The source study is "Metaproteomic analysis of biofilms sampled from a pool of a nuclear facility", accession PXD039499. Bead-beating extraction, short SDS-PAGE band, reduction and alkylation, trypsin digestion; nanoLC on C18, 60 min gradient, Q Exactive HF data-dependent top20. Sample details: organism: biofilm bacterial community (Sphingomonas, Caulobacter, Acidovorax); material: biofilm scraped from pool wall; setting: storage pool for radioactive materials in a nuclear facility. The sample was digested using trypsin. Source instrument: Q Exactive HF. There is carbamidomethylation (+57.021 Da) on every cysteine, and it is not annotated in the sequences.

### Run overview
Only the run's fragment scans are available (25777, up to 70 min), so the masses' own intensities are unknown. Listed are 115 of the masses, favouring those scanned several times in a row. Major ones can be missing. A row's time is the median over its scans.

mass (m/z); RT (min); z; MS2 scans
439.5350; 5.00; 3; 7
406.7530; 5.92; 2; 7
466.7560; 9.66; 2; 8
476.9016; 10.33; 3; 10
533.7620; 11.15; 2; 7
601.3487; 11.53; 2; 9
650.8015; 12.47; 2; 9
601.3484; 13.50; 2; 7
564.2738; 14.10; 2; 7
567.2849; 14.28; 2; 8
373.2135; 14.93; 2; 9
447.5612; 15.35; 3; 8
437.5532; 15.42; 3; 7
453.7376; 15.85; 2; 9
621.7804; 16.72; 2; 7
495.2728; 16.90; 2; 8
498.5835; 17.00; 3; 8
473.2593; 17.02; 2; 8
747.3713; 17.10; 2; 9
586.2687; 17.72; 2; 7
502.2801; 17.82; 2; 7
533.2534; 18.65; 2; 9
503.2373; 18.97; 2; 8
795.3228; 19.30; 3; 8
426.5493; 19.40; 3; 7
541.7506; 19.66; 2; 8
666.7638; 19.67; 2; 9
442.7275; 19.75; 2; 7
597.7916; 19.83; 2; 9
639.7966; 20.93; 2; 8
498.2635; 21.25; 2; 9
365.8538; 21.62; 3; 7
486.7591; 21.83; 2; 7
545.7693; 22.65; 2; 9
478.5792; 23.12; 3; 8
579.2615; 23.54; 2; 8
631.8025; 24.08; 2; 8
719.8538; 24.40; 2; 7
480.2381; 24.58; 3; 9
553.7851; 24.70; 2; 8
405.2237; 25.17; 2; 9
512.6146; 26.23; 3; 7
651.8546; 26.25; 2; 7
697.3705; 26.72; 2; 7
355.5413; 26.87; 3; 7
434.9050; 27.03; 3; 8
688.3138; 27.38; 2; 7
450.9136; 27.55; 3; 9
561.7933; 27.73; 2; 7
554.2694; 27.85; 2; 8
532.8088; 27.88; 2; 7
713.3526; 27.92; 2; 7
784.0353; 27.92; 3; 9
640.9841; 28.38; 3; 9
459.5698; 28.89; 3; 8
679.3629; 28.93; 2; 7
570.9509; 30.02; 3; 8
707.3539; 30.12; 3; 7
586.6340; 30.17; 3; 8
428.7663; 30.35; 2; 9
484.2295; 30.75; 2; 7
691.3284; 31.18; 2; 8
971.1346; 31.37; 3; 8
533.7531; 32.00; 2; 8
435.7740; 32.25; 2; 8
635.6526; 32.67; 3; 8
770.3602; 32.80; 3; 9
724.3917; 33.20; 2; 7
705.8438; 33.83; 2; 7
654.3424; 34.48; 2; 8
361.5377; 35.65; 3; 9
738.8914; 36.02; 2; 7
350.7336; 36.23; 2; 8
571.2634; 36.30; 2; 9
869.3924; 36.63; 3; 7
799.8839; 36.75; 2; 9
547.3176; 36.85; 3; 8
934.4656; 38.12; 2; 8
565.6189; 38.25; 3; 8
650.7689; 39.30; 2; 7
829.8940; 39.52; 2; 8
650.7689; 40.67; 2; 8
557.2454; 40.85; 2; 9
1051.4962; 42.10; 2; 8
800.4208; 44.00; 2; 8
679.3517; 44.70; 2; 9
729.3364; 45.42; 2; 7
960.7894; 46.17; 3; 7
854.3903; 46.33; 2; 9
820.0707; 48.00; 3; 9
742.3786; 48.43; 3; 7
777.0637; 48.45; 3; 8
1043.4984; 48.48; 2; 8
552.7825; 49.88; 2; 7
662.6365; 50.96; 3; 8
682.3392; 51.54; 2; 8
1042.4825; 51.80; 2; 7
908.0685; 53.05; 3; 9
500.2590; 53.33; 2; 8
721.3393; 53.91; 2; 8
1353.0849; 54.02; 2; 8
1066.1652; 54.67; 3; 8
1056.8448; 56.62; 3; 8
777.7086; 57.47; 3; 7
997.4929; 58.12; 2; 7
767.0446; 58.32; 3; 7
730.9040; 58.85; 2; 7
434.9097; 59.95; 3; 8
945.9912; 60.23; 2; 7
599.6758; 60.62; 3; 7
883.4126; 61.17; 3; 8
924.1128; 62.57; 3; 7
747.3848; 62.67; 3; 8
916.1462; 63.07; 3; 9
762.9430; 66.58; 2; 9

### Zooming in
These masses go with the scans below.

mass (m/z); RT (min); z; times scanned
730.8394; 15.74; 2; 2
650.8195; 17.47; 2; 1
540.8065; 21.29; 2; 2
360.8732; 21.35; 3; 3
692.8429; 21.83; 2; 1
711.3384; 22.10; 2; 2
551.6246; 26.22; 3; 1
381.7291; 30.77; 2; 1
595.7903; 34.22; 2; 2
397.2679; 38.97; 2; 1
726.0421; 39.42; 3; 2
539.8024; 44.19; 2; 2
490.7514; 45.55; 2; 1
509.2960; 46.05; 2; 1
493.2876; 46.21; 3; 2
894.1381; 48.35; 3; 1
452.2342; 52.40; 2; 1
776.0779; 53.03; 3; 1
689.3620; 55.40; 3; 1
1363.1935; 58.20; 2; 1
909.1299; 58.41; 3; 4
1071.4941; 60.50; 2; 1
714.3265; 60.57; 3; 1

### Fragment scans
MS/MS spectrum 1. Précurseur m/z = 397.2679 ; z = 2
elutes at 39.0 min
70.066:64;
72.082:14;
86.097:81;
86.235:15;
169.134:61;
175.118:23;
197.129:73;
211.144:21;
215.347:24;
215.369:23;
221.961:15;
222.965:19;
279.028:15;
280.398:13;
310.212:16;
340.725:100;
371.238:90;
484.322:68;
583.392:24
Ions assigned: 340.73 y6++, 371.24 y3, 86.10 imm(L/I), 197.13 PV internal, 484.32 y4, 70.07 imm(P), 169.13 PV-CO internal, 583.39 y5, 175.12 y1, 211.14 b2, 310.21 b3, 72.08 imm(V)
Rank 1: LPVIPVR
Posterior probability: 45%
Competing matches: LPVLPVR - 45%
Leucine and isoleucine cannot be told apart here.

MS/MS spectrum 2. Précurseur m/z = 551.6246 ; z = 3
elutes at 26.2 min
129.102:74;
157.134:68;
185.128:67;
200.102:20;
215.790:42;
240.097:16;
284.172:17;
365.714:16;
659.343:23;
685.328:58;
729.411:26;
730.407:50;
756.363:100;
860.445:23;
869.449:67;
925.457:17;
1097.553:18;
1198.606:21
Ions assigned: 756.36 y7, 129.10 y1-H2O, 157.13 a2, 185.13 b2, 869.45 y8, 685.33 y6, 1198.61 y11, 200.10 AQ internal, 1097.55 y10, 284.17 y2
Rank 1: IAAAQTDIIASQDAHK
Posterior probability: 90%

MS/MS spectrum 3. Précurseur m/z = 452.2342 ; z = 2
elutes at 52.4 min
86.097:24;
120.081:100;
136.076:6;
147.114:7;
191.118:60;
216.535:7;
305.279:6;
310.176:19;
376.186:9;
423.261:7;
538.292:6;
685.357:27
Ions assigned: 120.08 imm(F), 191.12 a2, 685.36 y5, 86.10 imm(L/I), 310.18 y2, 376.19 FDL internal, 147.11 y1, 423.26 y3, 538.29 y4, 136.08 imm(Y)
Rank 1: AFFDLYK
Posterior probability: 95%

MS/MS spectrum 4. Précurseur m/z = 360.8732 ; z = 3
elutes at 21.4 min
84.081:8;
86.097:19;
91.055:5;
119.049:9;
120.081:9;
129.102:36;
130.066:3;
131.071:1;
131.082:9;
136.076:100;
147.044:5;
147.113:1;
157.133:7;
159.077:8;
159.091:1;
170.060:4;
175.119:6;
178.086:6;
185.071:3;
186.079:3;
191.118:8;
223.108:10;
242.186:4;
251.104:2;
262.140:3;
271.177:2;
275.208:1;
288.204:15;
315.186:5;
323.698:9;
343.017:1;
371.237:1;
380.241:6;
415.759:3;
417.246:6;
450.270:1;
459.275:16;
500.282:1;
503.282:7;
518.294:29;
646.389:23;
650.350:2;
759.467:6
Ions assigned: 136.08 imm(Y), 518.29 y4, 646.39 y5, 86.10 imm(L/I), 459.28 y8++, 288.20 y2, 223.11 a2, 131.08 SA-CO internal, 323.70 y5++, 159.08 SA internal, 84.08 imm(K-NH3), 175.12 y1, 380.24 y6++, 417.25 y3, 759.47 y6, 315.19 y5-NH3++, 242.19 LK internal, 415.76 y7++, 271.18 y2-NH3, 251.10 b2, 450.27 y8-H2O++, 500.28 y4-H2O, 371.24 y6-H2O++
Rank 1: YSALKTELR
Posterior probability: 99%

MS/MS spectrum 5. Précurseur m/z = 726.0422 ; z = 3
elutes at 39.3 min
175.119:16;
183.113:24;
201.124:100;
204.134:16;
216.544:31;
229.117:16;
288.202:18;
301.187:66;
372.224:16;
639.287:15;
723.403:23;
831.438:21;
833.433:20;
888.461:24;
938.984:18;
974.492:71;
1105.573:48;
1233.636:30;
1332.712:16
Ions assigned: 201.12 a2, 974.49 y18++, 1105.57 y10, 1233.64 y11, 888.46 y16++, 723.40 y13++, 831.44 y15++, 833.43 y7, 288.20 y2, 938.98 y17++, 229.12 b2, 175.12 y1, 1332.71 y12
Rank 1: EVATNSELVQSGKSEISELR
Posterior probability: 99%

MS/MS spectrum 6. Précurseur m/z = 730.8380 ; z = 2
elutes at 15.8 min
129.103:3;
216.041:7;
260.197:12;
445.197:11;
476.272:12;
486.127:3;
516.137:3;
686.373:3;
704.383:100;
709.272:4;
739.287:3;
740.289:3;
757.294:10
Ions assigned: 704.38 y6, 260.20 y2, 476.27 y4, 757.29 b6, 739.29 b6-H2O, 686.37 y6-H2O, 129.10 y1-H2O
Rank 1: [Gln->pyro-Glu]-QFM[Oxidation]HDVIDSELK
Posterior probability: 55%

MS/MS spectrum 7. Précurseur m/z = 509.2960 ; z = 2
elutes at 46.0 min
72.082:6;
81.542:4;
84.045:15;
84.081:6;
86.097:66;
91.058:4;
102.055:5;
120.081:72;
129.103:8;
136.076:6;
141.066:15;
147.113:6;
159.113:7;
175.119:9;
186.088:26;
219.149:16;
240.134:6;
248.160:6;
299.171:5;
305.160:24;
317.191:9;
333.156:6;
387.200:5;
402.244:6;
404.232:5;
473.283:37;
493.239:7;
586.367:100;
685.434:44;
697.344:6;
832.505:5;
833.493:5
Ions assigned: 586.37 y5, 120.08 imm(F), 86.10 imm(L/I), 685.43 y6, 473.28 y4, 186.09 b3, 305.16 a4, 175.12 y1, 402.24 y3, 333.16 b4, 72.08 imm(V), 832.51 y7, 299.17 LAN internal
Rank 1: GGAFVLANIR
Posterior probability: 99%

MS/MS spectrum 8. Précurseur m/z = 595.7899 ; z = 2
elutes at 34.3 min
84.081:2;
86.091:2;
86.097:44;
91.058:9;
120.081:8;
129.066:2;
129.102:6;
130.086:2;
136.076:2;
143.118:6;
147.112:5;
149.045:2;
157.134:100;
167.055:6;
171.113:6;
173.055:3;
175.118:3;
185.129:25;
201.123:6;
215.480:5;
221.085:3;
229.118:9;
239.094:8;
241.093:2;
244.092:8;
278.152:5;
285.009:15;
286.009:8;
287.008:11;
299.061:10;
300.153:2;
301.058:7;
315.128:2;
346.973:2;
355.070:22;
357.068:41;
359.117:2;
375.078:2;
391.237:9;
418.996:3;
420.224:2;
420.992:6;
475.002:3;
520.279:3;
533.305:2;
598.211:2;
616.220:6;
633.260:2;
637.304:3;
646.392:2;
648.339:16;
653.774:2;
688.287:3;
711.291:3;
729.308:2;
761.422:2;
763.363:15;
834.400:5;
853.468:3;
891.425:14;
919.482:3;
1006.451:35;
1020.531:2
Ions assigned: 157.13 a2, 86.10 imm(L/I), 1006.45 y10, 185.13 b2, 648.34 y6, 763.36 y7, 891.43 y9, 229.12 ID internal, 391.24 y3, 244.09 DGA internal, 201.12 ID-CO internal, 129.10 y1-H2O, 834.40 y8, 147.11 y1, 278.15 y2, 173.06 DG internal, 520.28 y4, 300.15 b3, 315.13 ADGA internal, 129.07 GA internal, 130.09 y1-NH3, 359.12 DGAD internal, 84.08 imm(K-NH3)
Rank 1: AIDGADGAELMK
Posterior probability: 99%

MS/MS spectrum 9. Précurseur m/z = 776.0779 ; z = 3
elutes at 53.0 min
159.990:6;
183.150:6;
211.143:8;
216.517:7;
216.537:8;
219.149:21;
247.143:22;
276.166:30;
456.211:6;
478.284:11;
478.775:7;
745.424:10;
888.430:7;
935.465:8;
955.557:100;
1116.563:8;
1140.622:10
Ions assigned: 955.56 y8, 276.17 y2, 247.14 b2, 219.15 a2, 478.28 y8++, 1140.62 y10, 745.42 y6, 211.14 PL internal, 888.43 b8, 183.15 PL-CO internal
Rank 1: VFVGENQNVQAGQPLLQIDTR
Posterior probability: 90%

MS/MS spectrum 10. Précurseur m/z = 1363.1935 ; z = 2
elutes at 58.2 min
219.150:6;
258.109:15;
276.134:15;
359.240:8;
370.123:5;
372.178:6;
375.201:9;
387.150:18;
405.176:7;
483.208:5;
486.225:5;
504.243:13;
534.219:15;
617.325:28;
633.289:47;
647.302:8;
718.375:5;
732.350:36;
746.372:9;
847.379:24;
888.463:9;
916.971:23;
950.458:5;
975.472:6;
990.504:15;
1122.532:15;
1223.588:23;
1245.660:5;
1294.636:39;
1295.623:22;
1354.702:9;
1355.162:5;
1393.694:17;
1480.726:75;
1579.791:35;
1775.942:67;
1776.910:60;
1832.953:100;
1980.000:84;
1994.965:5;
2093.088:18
Ions assigned: 1832.95 y17, 1980.00 y18, 1480.73 y13, 633.29 b5, 1294.64 y11, 732.35 y6, 1579.79 y14, 617.33 y5, 847.38 y7, 916.97 y17++, 1223.59 y10, 2093.09 y19, 387.15 QEE internal, 1393.69 y12, 258.11 QE internal, 534.22 FQEE internal, 990.50 y18++, 1122.53 y9, 276.13 FQ internal, 504.24 b4, 746.37 b6, 888.46 y16++, 375.20 b3, 359.24 y3, 405.18 FQE internal, 219.15 a2, 372.18 EEI internal, 975.47 y8, 718.38 a6, 1245.66 b11, 950.46 b8
Rank 1: VFQEEIFGPVVSVATFKDDEEALR
Posterior probability: 99%

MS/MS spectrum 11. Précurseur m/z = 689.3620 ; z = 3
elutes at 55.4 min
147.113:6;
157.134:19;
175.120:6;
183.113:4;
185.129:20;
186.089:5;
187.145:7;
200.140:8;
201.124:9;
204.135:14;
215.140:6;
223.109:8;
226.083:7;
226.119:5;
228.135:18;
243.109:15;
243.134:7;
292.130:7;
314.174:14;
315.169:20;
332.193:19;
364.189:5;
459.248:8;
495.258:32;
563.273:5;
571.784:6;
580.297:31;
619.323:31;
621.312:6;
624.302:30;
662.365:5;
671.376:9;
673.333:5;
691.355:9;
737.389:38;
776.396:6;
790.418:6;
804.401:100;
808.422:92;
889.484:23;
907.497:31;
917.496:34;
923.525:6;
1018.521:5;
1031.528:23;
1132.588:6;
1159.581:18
Ions assigned: none
Rank 1: no confident match

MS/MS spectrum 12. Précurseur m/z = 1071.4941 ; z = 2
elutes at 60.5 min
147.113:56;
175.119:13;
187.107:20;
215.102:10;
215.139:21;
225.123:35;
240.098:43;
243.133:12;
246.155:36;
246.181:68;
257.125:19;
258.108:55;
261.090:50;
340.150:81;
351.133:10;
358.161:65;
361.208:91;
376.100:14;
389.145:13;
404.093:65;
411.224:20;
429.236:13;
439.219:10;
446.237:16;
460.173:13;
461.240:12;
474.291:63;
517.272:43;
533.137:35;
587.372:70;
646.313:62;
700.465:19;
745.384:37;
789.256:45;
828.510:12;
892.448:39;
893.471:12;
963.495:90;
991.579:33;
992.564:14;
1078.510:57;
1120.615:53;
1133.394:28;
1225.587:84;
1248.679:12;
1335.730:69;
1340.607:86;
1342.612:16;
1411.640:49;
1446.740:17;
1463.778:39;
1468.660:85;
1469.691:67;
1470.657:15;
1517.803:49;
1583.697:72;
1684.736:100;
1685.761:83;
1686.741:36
Ions assigned: 1684.74 y16, 963.50 y9, 1340.61 y12, 1468.66 y14, 1225.59 y11, 340.15 b3-H2O, 1583.70 y15, 358.16 b3, 646.31 y6, 1078.51 y10, 1411.64 y13, 517.27 y5, 892.45 y8, 745.38 y7, 246.16 y2, 225.12 b2-H2O, 215.14 a2, 187.11 DV-CO internal, 446.24 y4, 429.24 LDVT internal, 175.12 y1, 243.13 b2, 439.22 b4-H2O, 215.10 DV internal
Rank 1: ELDVTDGADFDAFVEAAEAR with an M+1 precursor
Posterior probability: 99%

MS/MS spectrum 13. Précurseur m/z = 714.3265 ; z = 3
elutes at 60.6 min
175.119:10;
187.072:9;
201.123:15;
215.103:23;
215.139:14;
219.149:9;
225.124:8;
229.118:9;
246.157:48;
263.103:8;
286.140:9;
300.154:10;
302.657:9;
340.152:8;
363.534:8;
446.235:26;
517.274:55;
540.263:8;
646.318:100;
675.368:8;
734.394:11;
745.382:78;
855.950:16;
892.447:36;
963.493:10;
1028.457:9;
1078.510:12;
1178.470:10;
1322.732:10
Ions assigned: 646.32 y6, 745.38 y7, 517.27 y5, 246.16 y2, 892.45 y8, 446.24 y4, 215.10 DV internal, 201.12 VT internal, 215.14 a2, 1078.51 y10, 175.12 y1, 300.15 VEA internal, 1178.47 b11, 963.49 y9, 187.07 AD internal, 229.12 LD internal, 340.15 b3-H2O, 540.26 b5-H2O, 263.10 DF internal, 225.12 b2-H2O
Rank 1: ELDVTDGADFDAFVEAAEAR
Posterior probability: 90%

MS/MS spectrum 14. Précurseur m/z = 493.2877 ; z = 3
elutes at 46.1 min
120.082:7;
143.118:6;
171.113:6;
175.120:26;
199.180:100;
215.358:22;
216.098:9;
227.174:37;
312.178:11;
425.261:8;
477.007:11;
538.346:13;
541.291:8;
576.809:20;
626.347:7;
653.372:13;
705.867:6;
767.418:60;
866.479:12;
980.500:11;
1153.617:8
Ions assigned: 199.18 a2, 767.42 y6, 227.17 b2, 175.12 y1, 576.81 y10++, 653.37 y5, 538.35 y4, 866.48 y7, 312.18 y2, 216.10 TN internal, 425.26 y3, 541.29 y9++, 626.35 y11++, 171.11 VA internal, 143.12 VA-CO internal
Rank 1: LIVATNVNDILHR
Posterior probability: 99%

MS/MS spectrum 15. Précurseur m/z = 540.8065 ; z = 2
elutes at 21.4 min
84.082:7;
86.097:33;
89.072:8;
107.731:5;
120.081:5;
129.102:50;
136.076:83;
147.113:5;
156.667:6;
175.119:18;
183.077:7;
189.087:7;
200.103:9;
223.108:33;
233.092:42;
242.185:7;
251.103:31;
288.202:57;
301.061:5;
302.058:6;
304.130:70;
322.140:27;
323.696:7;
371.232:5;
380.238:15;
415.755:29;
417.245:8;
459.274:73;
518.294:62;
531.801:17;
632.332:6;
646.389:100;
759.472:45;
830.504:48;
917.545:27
Same neutral mass as scan 4, in a different charge state and at about the same time. Recurring here: scan 4's y3, y4, y5, y5++, y6, y6++, y7++ and y8++.
Ions assigned: 646.39 y5, 136.08 imm(Y), 459.27 y8++, 304.13 b3-H2O, 518.29 y4, 288.20 y2, 830.50 y7, 759.47 y6, 233.09 b2-H2O, 86.10 imm(L/I), 223.11 a2, 251.10 b2, 415.76 y7++, 322.14 b3, 917.55 y8, 175.12 y1, 531.80 parent-H2O++, 380.24 y6++, 417.25 y3, 323.70 y5++, 242.19 LK internal, 84.08 imm(K-NH3), 371.23 y6-H2O++
Rank 1: YSALKTELR
Posterior probability: 99%

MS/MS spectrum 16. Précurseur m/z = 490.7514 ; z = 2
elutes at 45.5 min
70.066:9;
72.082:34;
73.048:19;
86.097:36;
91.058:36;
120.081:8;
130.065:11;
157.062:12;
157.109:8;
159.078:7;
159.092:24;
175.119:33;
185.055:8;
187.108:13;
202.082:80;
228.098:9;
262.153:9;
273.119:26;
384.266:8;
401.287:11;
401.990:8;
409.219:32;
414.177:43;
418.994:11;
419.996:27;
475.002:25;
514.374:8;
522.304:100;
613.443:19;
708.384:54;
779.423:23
Ions assigned: 522.30 y4, 202.08 b2, 708.38 y5, 86.10 imm(L/I), 175.12 y1, 409.22 y3, 273.12 b3, 159.09 imm(W), 779.42 y6, 262.15 y2, 185.06 b2-NH3, 120.08 imm(F), 157.11 y1-H2O
Rank 1: SNAWLFSR
Posterior probability: 99%

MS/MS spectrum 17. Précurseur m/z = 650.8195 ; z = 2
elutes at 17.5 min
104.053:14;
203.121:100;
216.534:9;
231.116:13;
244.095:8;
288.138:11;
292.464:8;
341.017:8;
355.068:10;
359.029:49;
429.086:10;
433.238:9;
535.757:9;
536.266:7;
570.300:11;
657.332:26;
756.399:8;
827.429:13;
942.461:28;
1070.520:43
Ions assigned: 203.12 a2, 1070.52 y9, 104.05 imm(M), 231.12 b2, 288.14 b3
Rank 1: VMGWIPPGQCR
Posterior probability: 75%

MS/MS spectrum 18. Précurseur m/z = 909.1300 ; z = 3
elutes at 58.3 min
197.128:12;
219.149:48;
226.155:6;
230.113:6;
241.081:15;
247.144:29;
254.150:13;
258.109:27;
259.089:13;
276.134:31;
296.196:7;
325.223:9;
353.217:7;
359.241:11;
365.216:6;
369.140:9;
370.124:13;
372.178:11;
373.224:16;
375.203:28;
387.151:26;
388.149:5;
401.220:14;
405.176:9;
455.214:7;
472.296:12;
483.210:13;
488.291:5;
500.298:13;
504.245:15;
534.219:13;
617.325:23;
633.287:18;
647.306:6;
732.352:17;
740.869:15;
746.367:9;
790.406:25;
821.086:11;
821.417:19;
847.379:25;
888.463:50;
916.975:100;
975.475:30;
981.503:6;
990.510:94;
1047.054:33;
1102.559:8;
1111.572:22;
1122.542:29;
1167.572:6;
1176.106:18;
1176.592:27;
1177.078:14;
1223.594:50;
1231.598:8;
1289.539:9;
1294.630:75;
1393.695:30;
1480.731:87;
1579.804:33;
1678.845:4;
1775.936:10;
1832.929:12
Same neutral mass as scan 10, at another charge and at about the same time. Shared peaks include scan 10's y11, y12, y13, y14, y16++, y17, y17++ and y18++.
Ions assigned: 916.98 y17++, 990.51 y18++, 1480.73 y13, 1294.63 y11, 1223.59 y10, 888.46 y16++, 219.15 a2, 1579.80 y14, 1047.05 y19++, 276.13 FQ internal, 1393.70 y12, 975.48 y8, 1122.54 y9, 247.14 b2, 375.20 b3, 258.11 QE internal, 387.15 QEE internal, 847.38 y7, 790.41 y14++, 617.33 y5, 1111.57 y20++, 1176.11 y21++, 633.29 b5, 732.35 y6, 740.87 y13++, 504.25 b4, 401.22 FGPV internal, 254.15 GPV internal, 534.22 FQEE internal, 1832.93 y17, 197.13 PV internal, 359.24 y3, 372.18 EEI internal, 1775.94 y16, 405.18 FQE internal, 369.14 QEE-H2O internal, 746.37 b6, 1102.56 y20-H2O++, 1231.60 y22-NH3++, 353.22 GPVV internal, 296.20 PVV internal, 981.50 y18-H2O++, 230.11 QE-CO internal, 1167.57 y21-NH3++
Rank 1: VFQEEIFGPVVSVATFKDDEEALR
Posterior probability: 99%

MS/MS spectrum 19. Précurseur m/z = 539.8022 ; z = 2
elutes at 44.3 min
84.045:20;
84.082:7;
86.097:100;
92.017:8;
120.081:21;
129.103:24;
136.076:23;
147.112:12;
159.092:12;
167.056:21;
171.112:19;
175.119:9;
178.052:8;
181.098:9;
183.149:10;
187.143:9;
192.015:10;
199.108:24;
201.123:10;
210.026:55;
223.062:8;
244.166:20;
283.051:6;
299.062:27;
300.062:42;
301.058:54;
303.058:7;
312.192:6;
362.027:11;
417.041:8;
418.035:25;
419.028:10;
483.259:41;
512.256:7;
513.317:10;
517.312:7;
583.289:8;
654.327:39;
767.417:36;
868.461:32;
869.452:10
Ions assigned: 86.10 imm(L/I), 483.26 y9++, 654.33 y6, 767.42 y7, 868.46 y8, 129.10 y1-H2O, 136.08 imm(Y), 147.11 y1, 183.15 a2, 583.29 y5, 512.26 y4, 84.08 imm(K-NH3), 312.19 b3
Rank 1: IPTIAAMAYK
Posterior probability: 99%

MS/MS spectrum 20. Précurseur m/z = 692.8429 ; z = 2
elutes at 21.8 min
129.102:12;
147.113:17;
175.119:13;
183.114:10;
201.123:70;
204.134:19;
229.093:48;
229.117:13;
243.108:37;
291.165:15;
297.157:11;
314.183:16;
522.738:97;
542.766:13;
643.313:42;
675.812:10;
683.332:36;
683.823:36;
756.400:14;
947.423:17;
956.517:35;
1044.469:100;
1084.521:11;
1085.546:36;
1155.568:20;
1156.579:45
Ions assigned: 229.09 b2, 643.31 y5, 1085.55 y9, 956.52 y8, 756.40 y6, 175.12 y1
Rank 1: NNAESLIHTTER
Posterior probability: 99%

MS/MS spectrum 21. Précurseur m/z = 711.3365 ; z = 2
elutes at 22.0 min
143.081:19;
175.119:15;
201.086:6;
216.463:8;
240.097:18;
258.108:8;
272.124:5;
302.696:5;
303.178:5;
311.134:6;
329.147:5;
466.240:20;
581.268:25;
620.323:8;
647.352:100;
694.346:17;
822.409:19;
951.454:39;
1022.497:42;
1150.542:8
Ions assigned: 1022.50 y8, 951.45 y7, 581.27 y4, 466.24 y3, 822.41 y6, 143.08 b2, 240.10 EQ-H2O internal, 694.35 y5, 175.12 y1, 1150.54 y9, 258.11 EQ internal, 311.13 AEQ-H2O internal, 201.09 AE internal, 303.18 y2, 329.15 AEQ internal, 272.12 b3
Rank 1: AAEQAEQIDYQR
Posterior probability: 99%

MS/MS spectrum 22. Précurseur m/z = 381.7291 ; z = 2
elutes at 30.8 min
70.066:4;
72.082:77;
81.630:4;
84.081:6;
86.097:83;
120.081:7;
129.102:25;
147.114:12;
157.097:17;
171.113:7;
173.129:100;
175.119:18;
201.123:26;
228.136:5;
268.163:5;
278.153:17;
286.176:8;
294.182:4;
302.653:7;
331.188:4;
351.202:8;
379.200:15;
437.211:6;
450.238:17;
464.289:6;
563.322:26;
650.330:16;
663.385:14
Ions assigned: 86.10 imm(L/I), 72.08 imm(V), 129.10 a2, 157.10 b2, 663.39 y7, 147.11 y1, 351.20 y3, 171.11 LG internal, 120.08 imm(F), 464.29 y4, 84.08 imm(K-NH3), 268.16 y5++, 228.14 b3, 294.18 y2
Rank 1: VGAALGFK
Posterior probability: 80%
Competing matches: VAQVAFK - 20%
Different peptides fit this precursor.

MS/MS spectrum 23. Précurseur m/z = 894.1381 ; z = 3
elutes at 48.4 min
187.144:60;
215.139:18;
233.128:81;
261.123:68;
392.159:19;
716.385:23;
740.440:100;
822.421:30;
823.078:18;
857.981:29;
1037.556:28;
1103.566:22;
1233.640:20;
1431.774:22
Ions assigned: 740.44 y7, 233.13 PY-CO internal, 261.12 PY internal, 187.14 a2, 822.42 y24+++, 857.98 y17++, 1037.56 y21++, 716.39 y14++, 1431.77 y14, 215.14 b2
Rank 1: TLPYMGSNTGLIGANTYGKPVGQIAR with an M+1 precursor
Posterior probability: 60%

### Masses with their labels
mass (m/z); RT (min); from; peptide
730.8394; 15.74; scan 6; [Gln->pyro-Glu]-QFM[Oxidation]HDVIDSELK (uncertain)
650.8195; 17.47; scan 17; VMGWIPPGQCR (uncertain)
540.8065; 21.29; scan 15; YSALKTELR
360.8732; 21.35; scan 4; YSALKTELR
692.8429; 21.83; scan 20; NNAESLIHTTER
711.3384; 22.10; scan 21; AAEQAEQIDYQR
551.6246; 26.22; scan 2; IAAAQTDIIASQDAHK
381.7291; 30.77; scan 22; VGAALGFK (uncertain)
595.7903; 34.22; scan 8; AIDGADGAELMK
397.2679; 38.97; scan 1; LPVIPVR (I or L uncertain)
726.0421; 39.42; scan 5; EVATNSELVQSGKSEISELR
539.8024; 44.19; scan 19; IPTIAAMAYK
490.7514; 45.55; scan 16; SNAWLFSR
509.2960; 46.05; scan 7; GGAFVLANIR
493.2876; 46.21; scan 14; LIVATNVNDILHR
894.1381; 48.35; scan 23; TLPYMGSNTGLIGANTYGKPVGQIAR with an M+1 precursor (uncertain)
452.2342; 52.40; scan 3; AFFDLYK
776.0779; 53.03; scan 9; VFVGENQNVQAGQPLLQIDTR
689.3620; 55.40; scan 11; unlabelled
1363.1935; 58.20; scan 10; VFQEEIFGPVVSVATFKDDEEALR
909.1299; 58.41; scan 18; VFQEEIFGPVVSVATFKDDEEALR
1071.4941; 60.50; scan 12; ELDVTDGADFDAFVEAAEAR with an M+1 precursor
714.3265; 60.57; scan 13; ELDVTDGADFDAFVEAAEAR